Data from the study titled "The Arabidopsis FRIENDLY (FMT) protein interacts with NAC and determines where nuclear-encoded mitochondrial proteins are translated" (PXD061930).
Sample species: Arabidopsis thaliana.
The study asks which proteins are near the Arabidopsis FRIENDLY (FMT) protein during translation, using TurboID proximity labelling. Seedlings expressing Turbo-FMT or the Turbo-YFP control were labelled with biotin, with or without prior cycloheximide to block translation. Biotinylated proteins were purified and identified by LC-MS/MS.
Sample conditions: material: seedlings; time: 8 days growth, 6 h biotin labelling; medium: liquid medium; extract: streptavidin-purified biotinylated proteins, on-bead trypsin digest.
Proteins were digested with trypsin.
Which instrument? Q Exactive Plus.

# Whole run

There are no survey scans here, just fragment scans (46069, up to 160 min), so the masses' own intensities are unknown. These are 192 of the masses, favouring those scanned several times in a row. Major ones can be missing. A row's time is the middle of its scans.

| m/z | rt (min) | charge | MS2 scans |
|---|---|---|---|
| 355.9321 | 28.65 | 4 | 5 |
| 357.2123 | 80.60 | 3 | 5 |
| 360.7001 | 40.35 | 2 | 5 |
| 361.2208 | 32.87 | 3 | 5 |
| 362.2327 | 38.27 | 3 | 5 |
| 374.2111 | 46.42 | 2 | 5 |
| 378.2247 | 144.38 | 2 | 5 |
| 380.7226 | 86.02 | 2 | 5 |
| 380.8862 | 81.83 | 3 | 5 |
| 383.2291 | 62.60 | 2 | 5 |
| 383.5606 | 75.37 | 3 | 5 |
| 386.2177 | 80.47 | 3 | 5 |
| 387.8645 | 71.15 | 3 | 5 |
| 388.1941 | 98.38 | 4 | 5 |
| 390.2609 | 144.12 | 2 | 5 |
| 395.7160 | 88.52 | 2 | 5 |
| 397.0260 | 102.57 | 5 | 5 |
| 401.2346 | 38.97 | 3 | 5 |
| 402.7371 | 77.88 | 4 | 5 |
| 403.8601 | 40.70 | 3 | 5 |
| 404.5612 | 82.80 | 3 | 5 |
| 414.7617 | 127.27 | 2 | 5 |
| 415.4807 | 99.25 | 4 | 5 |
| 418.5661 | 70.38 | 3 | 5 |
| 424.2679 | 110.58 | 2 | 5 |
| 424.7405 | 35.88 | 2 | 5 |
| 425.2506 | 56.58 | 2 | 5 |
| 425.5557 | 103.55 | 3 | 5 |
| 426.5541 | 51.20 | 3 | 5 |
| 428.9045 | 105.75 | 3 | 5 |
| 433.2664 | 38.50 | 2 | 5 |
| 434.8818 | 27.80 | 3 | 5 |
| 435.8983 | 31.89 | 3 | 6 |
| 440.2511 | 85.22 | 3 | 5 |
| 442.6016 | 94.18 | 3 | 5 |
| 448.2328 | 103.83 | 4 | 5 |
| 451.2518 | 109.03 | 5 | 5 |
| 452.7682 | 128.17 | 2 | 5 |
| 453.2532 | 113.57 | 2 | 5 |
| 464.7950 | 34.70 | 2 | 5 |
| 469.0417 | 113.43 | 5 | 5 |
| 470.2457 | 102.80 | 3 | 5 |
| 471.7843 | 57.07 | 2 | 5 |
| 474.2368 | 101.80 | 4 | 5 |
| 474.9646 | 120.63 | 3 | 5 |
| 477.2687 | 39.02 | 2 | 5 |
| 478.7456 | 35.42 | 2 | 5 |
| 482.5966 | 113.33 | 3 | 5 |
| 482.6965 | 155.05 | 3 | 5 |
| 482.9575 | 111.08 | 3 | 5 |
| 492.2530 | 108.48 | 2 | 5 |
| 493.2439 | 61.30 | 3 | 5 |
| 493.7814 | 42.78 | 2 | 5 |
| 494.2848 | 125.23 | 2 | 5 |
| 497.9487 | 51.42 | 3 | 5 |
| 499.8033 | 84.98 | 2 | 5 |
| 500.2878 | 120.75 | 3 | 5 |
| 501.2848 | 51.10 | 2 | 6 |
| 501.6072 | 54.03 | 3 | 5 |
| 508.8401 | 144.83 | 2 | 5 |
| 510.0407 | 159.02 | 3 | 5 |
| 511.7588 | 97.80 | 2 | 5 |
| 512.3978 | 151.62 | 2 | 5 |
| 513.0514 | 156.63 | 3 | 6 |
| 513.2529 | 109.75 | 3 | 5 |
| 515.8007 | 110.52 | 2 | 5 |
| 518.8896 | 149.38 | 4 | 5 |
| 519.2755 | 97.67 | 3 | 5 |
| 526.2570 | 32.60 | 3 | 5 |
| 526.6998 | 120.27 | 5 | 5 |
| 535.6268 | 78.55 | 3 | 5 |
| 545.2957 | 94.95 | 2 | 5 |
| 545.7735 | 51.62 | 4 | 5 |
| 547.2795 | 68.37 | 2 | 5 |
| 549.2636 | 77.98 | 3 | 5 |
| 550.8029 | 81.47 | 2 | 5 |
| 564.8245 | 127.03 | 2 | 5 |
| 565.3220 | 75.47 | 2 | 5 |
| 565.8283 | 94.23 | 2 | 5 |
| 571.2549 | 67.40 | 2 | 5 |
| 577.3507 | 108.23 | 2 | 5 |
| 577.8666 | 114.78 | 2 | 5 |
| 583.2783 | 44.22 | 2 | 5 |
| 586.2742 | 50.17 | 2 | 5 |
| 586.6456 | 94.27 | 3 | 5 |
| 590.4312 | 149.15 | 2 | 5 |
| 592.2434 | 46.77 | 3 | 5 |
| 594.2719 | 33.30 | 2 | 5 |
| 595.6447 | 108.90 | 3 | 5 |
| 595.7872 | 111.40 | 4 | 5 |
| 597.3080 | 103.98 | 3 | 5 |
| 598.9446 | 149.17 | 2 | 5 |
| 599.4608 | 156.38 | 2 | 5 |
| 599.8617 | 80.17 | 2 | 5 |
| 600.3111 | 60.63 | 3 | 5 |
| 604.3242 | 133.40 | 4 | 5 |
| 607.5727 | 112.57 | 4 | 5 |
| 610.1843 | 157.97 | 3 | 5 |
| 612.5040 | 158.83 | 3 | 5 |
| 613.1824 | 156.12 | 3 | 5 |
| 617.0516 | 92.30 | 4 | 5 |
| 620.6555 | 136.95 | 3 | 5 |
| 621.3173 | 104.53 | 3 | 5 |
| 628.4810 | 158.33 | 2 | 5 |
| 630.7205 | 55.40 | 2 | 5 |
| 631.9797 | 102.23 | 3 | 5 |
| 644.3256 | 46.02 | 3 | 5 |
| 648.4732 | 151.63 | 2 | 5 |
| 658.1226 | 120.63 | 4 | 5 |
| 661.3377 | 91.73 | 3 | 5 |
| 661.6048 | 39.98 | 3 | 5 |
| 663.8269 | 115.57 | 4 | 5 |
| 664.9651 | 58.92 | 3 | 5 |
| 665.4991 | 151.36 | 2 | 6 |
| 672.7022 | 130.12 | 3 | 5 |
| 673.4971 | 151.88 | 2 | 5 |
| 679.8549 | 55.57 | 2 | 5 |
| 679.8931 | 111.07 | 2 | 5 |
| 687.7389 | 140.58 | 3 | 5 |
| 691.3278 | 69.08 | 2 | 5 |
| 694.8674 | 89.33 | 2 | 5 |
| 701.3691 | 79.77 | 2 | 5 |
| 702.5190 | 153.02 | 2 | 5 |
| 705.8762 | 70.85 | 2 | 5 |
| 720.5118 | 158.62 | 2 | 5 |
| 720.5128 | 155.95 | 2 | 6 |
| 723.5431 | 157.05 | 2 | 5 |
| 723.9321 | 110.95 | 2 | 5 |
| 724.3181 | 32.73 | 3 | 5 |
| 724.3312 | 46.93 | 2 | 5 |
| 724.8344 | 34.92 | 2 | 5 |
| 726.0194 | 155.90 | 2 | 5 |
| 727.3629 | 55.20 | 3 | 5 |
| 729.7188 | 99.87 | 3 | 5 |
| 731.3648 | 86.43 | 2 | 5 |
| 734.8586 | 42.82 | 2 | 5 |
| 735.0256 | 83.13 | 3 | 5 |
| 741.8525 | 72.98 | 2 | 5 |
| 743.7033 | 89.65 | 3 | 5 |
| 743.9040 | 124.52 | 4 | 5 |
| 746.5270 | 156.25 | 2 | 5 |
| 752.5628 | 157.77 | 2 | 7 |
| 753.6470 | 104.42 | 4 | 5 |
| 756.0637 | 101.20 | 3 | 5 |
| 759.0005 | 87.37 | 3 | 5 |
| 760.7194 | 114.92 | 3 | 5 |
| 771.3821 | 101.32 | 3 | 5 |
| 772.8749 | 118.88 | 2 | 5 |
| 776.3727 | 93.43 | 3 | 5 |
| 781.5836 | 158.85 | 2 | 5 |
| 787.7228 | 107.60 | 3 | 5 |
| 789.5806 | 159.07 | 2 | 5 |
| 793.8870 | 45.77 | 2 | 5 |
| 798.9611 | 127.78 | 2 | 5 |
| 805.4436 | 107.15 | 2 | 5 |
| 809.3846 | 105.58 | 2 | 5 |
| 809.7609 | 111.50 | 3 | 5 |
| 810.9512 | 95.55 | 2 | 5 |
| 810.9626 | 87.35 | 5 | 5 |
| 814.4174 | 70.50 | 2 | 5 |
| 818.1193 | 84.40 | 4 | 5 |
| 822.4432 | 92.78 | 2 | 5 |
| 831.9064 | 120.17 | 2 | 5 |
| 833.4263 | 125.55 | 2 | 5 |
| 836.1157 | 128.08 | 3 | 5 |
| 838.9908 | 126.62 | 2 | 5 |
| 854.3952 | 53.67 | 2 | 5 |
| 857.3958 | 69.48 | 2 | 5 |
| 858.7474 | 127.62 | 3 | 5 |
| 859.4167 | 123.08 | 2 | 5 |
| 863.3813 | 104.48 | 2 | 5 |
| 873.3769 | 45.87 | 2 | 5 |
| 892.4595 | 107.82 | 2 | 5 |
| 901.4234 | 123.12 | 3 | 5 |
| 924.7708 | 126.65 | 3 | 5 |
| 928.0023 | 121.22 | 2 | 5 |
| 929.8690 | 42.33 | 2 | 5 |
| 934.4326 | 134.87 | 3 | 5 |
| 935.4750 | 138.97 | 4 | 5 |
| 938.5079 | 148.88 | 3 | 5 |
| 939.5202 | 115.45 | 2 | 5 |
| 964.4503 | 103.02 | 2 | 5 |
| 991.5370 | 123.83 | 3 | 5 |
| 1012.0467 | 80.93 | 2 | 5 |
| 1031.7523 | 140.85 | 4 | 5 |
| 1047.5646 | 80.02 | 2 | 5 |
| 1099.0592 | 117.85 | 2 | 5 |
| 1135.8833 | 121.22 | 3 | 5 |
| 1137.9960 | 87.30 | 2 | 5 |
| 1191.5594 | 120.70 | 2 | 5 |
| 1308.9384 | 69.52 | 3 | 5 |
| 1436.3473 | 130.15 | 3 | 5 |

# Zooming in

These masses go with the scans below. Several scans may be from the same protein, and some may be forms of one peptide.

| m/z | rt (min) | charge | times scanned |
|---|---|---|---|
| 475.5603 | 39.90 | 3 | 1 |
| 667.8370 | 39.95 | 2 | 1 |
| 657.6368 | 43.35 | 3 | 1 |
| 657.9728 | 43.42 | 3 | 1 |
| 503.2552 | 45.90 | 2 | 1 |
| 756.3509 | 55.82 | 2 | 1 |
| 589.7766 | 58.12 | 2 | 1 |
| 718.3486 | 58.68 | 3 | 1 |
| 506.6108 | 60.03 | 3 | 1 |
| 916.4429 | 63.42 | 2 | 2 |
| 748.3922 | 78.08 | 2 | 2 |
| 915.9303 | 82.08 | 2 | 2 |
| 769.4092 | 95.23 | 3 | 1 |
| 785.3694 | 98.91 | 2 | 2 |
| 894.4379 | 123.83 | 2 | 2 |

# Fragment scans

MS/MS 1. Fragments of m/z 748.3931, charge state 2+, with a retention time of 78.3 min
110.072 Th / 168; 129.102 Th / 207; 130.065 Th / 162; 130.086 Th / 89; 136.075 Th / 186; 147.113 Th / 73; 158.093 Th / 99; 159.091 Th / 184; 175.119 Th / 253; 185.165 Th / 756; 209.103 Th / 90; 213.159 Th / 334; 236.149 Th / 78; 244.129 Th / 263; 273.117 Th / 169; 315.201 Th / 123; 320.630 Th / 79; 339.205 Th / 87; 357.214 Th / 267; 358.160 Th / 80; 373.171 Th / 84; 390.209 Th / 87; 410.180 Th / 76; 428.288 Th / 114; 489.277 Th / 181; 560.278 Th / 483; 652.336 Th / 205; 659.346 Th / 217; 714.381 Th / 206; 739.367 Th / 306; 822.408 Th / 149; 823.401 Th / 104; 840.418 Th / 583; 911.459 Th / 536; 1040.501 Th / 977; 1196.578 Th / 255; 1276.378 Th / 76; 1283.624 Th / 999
Ions assigned: 175.119 y1, 390.209 y3, 489.277 y4, 652.336 y5, 739.367 y6, 840.418 y7, 911.459 y8, 1040.501 y9, 1196.578 y11, 1283.624 y12, 213.159 b2, 357.214 b4, 158.093 y1-NH3, 822.408 y7-H2O, 823.401 y7-NH3, 339.205 b4-H2O, 185.165 a2, 244.129 internal-VSG, 373.171 internal-SGVE, 136.075 imm. Y
Proposed sequence: LVSGVEATSYVQSR
Confidence: near certain
Competing matches: -

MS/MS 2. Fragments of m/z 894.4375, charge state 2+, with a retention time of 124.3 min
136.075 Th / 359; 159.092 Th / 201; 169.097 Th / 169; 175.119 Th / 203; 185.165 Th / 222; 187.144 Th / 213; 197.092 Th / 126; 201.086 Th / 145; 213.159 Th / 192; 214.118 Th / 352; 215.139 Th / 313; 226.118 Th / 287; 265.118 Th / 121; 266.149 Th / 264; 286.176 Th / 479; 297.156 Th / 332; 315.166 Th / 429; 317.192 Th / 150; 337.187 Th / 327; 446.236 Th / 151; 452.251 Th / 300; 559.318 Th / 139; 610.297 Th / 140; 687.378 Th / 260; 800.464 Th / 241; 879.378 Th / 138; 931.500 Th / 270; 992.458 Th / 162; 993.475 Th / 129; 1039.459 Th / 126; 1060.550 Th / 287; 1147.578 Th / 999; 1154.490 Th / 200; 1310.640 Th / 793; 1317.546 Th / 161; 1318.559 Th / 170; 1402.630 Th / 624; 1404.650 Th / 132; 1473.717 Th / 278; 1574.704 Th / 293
Ions assigned: 175.119 y1, 317.192 y3, 446.236 y4, 559.318 y5, 687.378 y6, 800.464 y7, 931.500 y8, 1060.550 y9, 1147.578 y10, 1310.640 y11, 1473.717 y12, 214.118 b2, 315.166 b3, 197.092 b2-NH3, 297.156 b3-H2O, 201.086 internal-EA, 265.118 internal-TY, 136.075 imm. Y
Proposed sequence: VNTYYSEMLQLEAAR
Confidence: near certain
Competing matches: -

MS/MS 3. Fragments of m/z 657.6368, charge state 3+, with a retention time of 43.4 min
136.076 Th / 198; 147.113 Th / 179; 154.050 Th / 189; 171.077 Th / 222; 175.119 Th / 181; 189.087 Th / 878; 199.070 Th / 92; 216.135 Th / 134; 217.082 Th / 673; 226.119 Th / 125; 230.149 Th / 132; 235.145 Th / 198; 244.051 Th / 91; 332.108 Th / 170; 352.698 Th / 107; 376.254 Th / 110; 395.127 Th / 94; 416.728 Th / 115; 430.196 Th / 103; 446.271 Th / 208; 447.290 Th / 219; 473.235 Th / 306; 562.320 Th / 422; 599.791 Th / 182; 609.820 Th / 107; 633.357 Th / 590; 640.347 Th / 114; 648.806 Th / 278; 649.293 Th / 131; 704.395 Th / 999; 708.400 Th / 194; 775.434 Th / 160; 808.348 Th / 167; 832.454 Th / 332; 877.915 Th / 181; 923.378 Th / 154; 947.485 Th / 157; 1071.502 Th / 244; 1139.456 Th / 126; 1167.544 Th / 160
Ions assigned: 147.113 y1, 376.254 y3, 447.290 y4, 562.320 y5, 633.357 y6, 704.395 y7, 352.698 y7++, 775.434 y8, 832.454 y9, 416.728 y9++, 947.485 y10, 877.915 y18++, 217.082 b2, 332.108 b3, 1139.456 b11, 199.070 b2-H2O, 189.087 a2, 216.135 internal-SK, 230.149 internal-TK
Proposed sequence: SEDSKFGASDDGAAADATKK
Confidence: near certain
Competing matches: -

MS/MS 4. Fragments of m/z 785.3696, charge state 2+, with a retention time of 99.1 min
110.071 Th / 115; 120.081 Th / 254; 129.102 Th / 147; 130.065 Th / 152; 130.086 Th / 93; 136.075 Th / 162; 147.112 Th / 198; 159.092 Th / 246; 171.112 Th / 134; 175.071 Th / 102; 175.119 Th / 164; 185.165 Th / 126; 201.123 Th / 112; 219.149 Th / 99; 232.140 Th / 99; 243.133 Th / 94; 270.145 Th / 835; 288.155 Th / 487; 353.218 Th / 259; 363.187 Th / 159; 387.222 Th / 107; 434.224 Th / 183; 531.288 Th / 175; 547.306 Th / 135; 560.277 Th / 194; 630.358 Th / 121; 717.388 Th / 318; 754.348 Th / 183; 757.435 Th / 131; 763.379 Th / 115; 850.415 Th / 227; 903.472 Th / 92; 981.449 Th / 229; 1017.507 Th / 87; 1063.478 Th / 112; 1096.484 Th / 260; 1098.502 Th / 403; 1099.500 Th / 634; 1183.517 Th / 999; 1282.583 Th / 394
Ions assigned: 147.112 y1, 363.187 y3, 434.224 y4, 547.306 y5, 763.379 y7, 850.415 y8, 981.449 y9, 1096.484 y10, 1183.517 y11, 1282.583 y12, 175.071 b2, 288.155 b3, 387.222 b4, 129.102 y1-H2O, 130.086 y1-NH3, 270.145 b3-H2O, 201.123 internal-SI
Proposed sequence: SSIVSDMSTDLASEK
Confidence: near certain
Competing matches: -

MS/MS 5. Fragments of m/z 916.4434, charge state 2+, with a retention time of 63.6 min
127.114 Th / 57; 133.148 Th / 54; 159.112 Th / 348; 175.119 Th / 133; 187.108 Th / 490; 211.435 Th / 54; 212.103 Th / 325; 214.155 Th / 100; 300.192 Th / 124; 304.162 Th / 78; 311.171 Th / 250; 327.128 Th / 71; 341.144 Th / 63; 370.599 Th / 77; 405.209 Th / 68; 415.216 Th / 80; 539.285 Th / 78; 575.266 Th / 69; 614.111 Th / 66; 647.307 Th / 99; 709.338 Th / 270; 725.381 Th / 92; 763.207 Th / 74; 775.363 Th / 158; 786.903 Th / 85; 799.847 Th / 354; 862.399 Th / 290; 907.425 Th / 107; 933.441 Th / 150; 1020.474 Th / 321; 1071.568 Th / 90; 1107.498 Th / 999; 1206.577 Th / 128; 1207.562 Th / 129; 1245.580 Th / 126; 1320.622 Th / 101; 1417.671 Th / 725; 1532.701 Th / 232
Ions assigned: 175.119 y1, 304.162 y2, 405.209 y3, 647.307 y5, 775.363 y6, 862.399 y7, 933.441 y8, 1020.474 y9, 1107.498 y10, 1206.577 y11, 1320.622 y12, 1417.671 y13, 709.338 y13++, 1532.701 y14, 187.108 b2, 300.192 b3, 415.216 b4, 725.381 b7, 159.112 a2, 907.425 p-H2O++, 212.103 internal-PN, 311.171 internal-PNV, 327.128 internal-DPN
Proposed sequence: SVIDPNVSSASQNQTER
Confidence: near certain
Competing matches: -

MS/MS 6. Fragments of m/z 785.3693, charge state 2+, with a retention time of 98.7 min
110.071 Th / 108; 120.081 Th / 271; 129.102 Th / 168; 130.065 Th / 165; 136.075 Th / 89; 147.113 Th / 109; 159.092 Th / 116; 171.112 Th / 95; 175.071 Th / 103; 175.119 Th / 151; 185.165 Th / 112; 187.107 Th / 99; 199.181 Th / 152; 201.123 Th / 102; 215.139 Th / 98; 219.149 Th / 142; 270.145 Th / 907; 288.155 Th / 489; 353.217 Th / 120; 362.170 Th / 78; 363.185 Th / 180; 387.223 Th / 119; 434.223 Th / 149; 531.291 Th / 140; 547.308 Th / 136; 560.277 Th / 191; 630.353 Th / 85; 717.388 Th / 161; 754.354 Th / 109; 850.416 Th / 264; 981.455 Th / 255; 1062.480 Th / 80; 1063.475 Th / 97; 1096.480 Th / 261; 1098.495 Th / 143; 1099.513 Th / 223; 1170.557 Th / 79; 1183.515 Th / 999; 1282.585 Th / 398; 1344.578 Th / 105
The same precursor as scan 4 and at about the same time. The peaks in common include scan 4's y3, y4, y5, y8, y9, y10, y11 and y12.
Ions assigned: 147.113 y1, 363.185 y3, 434.223 y4, 547.308 y5, 850.416 y8, 981.455 y9, 1096.480 y10, 1183.515 y11, 1282.585 y12, 175.071 b2, 288.155 b3, 387.223 b4, 129.102 y1-H2O, 270.145 b3-H2O, 187.107 internal-VS, 201.123 internal-SI
Proposed sequence: SSIVSDMSTDLASEK
Confidence: near certain
Competing matches: -

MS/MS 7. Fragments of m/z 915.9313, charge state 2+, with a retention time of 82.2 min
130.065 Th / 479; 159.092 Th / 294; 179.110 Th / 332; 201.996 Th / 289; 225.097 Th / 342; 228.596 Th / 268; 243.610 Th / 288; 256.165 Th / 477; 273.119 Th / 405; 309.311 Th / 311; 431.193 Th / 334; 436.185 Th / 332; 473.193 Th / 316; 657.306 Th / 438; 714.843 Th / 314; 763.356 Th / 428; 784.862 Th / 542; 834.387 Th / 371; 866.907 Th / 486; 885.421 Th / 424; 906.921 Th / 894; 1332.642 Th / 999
Ions assigned: -
Proposed sequence: not identified

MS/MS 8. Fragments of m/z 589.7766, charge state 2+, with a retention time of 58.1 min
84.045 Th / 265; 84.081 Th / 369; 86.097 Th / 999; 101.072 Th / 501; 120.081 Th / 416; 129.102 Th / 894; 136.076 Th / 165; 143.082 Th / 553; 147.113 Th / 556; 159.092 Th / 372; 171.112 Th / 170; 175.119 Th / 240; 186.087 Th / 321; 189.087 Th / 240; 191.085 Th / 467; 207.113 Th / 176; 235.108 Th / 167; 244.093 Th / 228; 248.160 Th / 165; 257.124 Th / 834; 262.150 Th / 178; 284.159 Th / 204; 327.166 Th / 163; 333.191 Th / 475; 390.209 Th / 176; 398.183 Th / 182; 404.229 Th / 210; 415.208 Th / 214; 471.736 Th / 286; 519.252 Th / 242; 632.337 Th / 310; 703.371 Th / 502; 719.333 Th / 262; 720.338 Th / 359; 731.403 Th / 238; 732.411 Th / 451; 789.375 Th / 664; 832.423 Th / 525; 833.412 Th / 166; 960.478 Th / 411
Ions assigned: 175.119 y1, 262.150 y2, 390.209 y3, 519.252 y4, 632.337 y5, 703.371 y6, 832.423 y7, 960.478 y8, 471.736 y8-H2O++, 191.085 a2, 84.045 imm. E-H2O, 86.097 imm. L/I, 101.072 imm. Q
Proposed sequence: SMQEALEQSR
Confidence: near certain
Competing matches: -

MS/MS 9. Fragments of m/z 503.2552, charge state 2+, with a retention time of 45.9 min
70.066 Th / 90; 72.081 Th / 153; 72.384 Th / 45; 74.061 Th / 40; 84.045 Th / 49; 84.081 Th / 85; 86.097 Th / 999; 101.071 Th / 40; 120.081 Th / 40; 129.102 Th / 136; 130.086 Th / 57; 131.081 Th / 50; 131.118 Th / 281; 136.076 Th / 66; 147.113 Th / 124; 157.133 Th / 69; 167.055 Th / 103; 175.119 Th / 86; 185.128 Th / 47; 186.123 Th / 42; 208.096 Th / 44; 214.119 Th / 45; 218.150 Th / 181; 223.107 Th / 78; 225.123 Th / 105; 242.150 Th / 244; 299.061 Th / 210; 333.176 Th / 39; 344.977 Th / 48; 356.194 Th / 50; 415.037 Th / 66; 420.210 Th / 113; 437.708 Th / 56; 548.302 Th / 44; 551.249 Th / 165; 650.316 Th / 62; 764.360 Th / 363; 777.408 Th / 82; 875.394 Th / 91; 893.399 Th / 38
Ions assigned: 147.113 y1, 218.150 y2, 333.176 y3, 420.210 y4, 551.249 y5, 650.316 y6, 764.360 y7, 242.150 b2, 356.194 b3, 129.102 y1-H2O, 130.086 y1-NH3, 875.394 y8-NH3, 437.708 y8-H2O++, 225.123 b2-NH3, 186.123 internal-NV-CO, 214.119 internal-NV, 72.081 imm. V, 84.045 imm. Q-NH3, 84.081 imm. K-NH3, 86.097 imm. L/I, 101.071 imm. Q
Proposed sequence: LQNVMSDAK
Confidence: near certain
Competing matches: -

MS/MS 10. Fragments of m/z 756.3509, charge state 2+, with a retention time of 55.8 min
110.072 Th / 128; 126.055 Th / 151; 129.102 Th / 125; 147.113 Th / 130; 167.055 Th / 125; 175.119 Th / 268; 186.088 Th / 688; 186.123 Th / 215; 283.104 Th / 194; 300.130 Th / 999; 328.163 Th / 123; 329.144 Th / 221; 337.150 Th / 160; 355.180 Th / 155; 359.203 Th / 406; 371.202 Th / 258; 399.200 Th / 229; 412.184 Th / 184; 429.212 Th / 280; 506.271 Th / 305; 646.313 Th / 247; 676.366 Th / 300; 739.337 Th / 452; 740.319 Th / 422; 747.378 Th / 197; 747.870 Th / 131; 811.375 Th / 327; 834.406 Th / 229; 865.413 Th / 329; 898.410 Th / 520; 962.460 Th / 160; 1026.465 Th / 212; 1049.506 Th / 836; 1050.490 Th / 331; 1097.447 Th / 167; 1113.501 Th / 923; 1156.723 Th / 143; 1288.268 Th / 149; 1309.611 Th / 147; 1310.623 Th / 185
Ions assigned: 175.119 y1, 359.203 y3, 506.271 y4, 811.375 y7, 898.410 y8, 1026.465 y9, 1113.501 y10, 186.088 b2, 300.130 b3, 399.200 b4, 747.378 y7-CH4SO, 834.406 y8-CH4SO, 1049.506 y10-CH4SO, 283.104 b3-NH3, 371.202 a4, 328.163 internal-NNV, 429.212 internal-NVSQ
Proposed sequence: ANNVSQSSAM(ox)FPSR
Confidence: near certain
Competing matches: -

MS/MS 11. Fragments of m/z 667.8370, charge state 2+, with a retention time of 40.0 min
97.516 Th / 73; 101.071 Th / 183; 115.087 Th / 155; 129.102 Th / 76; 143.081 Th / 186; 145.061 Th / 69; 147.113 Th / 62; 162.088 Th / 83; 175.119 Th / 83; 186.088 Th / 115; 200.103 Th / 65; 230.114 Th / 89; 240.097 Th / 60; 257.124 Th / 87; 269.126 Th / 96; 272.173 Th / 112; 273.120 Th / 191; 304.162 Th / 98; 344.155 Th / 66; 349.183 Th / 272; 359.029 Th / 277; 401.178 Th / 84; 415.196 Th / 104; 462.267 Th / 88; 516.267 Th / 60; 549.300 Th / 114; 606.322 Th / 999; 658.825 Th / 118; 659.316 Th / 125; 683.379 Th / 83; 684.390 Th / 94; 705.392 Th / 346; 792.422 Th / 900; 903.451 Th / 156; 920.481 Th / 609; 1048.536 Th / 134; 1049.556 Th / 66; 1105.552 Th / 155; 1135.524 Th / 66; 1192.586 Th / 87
Ions assigned: 175.119 y1, 349.183 y3, 462.267 y4, 549.300 y5, 606.322 y6, 705.392 y7, 792.422 y8, 920.481 y9, 1048.536 y10, 1105.552 y11, 1192.586 y12, 143.081 b2, 230.114 b3, 415.196 b5, 903.451 y9-NH3, 516.267 y10-NH3++, 269.126 b4-H2O, 115.087 a2, 658.825 p-H2O++, 659.316 p-NH3++, 145.061 internal-SG, 186.088 internal-GQ, 257.124 internal-QQ, 273.120 internal-SGQ, 344.155 internal-QQS, 401.178 internal-SGQQ, 101.071 imm. Q
Proposed sequence: AASGQQSVGSISSR
Confidence: near certain
Competing matches: -

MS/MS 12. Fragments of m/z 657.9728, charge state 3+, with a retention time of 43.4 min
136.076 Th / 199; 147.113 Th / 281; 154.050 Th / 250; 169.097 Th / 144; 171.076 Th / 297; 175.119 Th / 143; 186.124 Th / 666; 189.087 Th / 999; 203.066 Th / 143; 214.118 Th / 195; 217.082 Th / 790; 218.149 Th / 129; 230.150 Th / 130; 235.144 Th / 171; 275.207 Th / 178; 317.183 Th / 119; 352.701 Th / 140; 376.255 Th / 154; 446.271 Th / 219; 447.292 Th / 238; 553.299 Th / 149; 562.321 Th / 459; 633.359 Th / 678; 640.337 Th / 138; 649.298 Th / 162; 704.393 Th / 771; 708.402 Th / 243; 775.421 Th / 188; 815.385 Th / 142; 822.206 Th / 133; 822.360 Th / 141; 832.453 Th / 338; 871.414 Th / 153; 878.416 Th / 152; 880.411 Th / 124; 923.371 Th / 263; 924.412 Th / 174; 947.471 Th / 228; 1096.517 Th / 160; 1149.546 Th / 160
Ions assigned: 147.113 y1, 275.207 y2, 376.255 y3, 447.292 y4, 562.321 y5, 633.359 y6, 317.183 y6++, 704.393 y7, 352.701 y7++, 775.421 y8, 832.453 y9, 947.471 y10, 1149.546 y12, 217.082 b2, 822.360 b8, 189.087 a2, 203.066 internal-DS, 214.118 internal-AAA, 230.150 internal-TK
Proposed sequence: SEDSKFGASDDGAAADATKK with an M+1 precursor
Confidence: near certain
Competing matches: -

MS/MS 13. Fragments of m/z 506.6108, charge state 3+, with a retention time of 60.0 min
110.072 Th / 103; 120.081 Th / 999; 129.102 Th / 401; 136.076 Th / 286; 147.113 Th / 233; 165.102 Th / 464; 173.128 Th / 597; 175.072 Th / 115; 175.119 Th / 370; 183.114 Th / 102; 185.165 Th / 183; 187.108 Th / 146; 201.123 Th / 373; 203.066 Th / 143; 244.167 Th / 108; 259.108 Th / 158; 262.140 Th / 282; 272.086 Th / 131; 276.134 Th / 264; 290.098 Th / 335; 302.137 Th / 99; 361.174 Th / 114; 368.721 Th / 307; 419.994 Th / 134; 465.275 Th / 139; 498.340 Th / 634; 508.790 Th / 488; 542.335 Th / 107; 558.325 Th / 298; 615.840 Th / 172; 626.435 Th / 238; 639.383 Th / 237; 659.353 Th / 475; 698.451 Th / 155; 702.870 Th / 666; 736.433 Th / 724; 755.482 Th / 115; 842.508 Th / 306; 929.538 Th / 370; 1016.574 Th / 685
Ions assigned: 175.119 y1, 498.340 y4, 626.435 y5, 755.482 y6, 842.508 y7, 929.538 y8, 465.275 y8++, 1016.574 y9, 508.790 y9++, 558.325 y10++, 615.840 y11++, 659.353 y12++, 702.870 y13++, 201.123 b2, 183.114 b2-H2O, 173.128 a2, 175.072 internal-SS, 187.108 internal-VS, 203.066 internal-SD, 272.086 internal-SSD-H2O, 290.098 internal-SSD, 302.137 internal-SDV, 361.174 internal-VSSS
Proposed sequence: LSSDVSSSEKPILR
Confidence: near certain
Competing matches: -

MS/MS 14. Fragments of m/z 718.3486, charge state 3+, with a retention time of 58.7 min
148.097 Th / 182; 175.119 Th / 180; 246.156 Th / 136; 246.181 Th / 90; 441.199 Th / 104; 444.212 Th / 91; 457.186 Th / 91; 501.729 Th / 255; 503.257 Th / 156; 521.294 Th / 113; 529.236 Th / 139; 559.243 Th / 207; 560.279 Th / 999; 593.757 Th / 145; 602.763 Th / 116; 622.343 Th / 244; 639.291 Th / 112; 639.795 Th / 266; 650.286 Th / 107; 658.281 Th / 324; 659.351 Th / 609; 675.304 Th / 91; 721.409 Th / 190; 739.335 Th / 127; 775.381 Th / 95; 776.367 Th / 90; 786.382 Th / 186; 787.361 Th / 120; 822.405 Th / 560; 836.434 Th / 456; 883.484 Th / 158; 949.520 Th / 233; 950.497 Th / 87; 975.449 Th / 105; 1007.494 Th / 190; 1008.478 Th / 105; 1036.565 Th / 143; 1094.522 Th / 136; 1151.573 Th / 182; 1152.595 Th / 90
Ions assigned: 246.181 y2, 521.294 y5, 622.343 y6, 721.409 y7, 836.434 y8, 949.520 y9, 1036.565 y10, 1151.573 y11, 529.236 b4, 658.281 b5, 786.382 b6, 444.212 b7++, 501.729 b8++, 559.243 b9++, 602.763 b10++, 593.757 b10-H2O++, 650.286 b11-H2O++
Proposed sequence: RNEEEKTDDSLDVTSSTVK
Confidence: near certain
Competing matches: -

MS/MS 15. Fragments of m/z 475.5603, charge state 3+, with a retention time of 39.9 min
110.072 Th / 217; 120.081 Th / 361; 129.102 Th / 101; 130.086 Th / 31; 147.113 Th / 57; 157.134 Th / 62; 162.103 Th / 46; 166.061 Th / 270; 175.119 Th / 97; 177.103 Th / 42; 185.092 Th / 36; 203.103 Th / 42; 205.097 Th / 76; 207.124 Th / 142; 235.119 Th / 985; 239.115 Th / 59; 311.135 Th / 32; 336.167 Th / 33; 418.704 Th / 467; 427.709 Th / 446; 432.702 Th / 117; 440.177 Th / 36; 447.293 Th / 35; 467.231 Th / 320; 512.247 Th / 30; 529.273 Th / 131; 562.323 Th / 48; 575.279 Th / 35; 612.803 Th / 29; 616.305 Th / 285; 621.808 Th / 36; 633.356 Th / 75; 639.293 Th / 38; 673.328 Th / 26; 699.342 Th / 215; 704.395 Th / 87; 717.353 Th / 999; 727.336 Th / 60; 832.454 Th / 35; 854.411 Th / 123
Relative to scan 3, this peptide measures about 546.23 Da lighter. Recurring here: scan 3's y1, y4, y5, y6, y7 and y9.
Ions assigned: 147.113 y1, 447.293 y4, 562.323 y5, 633.356 y6, 704.395 y7, 832.454 y9, 575.279 y12++, 205.097 b2, 129.102 y1-H2O, 130.086 y1-NH3, 177.103 a2, 120.081 imm. F
Proposed sequence: FGASDDGAAADATKK
Confidence: very likely
Competing matches: -

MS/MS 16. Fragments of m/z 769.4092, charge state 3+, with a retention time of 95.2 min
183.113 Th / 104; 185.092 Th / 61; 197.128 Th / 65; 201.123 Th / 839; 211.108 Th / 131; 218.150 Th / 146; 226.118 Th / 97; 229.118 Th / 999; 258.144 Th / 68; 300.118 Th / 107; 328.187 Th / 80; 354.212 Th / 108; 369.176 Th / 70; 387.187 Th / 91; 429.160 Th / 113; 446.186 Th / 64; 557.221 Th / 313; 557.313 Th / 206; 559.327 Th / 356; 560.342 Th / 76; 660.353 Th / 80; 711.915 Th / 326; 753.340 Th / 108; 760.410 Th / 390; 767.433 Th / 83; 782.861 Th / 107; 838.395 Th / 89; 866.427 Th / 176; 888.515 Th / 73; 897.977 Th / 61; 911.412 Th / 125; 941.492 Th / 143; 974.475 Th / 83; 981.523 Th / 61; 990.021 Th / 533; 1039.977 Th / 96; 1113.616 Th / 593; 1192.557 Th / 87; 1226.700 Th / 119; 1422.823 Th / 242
Ions assigned: 760.410 y6, 1113.616 y9, 557.313 y9++, 1226.700 y10, 1422.823 y12, 711.915 y12++, 897.977 y15++, 941.492 y16++, 990.021 y17++, 660.353 y17+++, 229.118 b2, 328.187 b3, 767.433 y13-NH3++, 211.108 b2-H2O, 201.123 a2, 185.092 internal-PS, 197.128 internal-VP, 226.118 internal-QP, 300.118 internal-PSD, 354.212 internal-PQK, 429.160 internal-PSDE, 557.221 internal-PSDEQ
Proposed sequence: EVVPSDEQPVLPQKPQFNVR
Confidence: very likely
Competing matches: -

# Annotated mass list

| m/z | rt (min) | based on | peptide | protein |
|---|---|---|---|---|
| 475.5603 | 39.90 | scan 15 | FGASDDGAAADATKK | COP1-interacting protein-like protein (F4IDB4) |
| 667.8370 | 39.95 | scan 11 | AASGQQSVGSISSR | COP1-interacting protein-like protein (F4IDB4) |
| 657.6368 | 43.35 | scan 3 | SEDSKFGASDDGAAADATKK | COP1-interacting protein-like protein (F4IDB4) |
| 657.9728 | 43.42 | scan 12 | SEDSKFGASDDGAAADATKK with an M+1 precursor | COP1-interacting protein-like protein (F4IDB4) |
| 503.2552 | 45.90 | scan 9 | LQNVMSDAK | COP1-interacting protein-like protein (F4IDB4) |
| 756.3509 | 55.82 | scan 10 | ANNVSQSSAM(ox)FPSR | COP1-interacting protein-like protein (F4IDB4) |
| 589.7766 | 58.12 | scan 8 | SMQEALEQSR | COP1-interacting protein-like protein (F4IDB4) |
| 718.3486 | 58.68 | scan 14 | RNEEEKTDDSLDVTSSTVK | COP1-interacting protein-like protein (F4IDB4) |
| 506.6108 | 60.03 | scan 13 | LSSDVSSSEKPILR | COP1-interacting protein-like protein (F4IDB4) |
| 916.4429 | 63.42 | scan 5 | SVIDPNVSSASQNQTER | COP1-interacting protein-like protein (F4IDB4) |
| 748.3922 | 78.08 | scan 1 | LVSGVEATSYVQSR | COP1-interacting protein-like protein (F4IDB4) |
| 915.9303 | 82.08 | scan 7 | unassigned | - |
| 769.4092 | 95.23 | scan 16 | EVVPSDEQPVLPQKPQFNVR | COP1-interacting protein-like protein (F4IDB4) |
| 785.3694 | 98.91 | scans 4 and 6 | SSIVSDMSTDLASEK | COP1-interacting protein-like protein (F4IDB4) |
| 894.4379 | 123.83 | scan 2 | VNTYYSEMLQLEAAR | COP1-interacting protein-like protein (F4IDB4) |

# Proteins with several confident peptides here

- Scans 1, 2, 3, 4, 5, 6, 8, 9, 10, 11, 12, 13, 14, 15 and 16: 13 peptides of COP1-interacting protein-like protein (At1g72410, F4IDB4). These scans cover residues 93-107, 114-133, 245-263, 307-320, 322-336, 403-433, 438-446, 458-471, 505-524, 690-699 and 758-771 of its 1163 residues.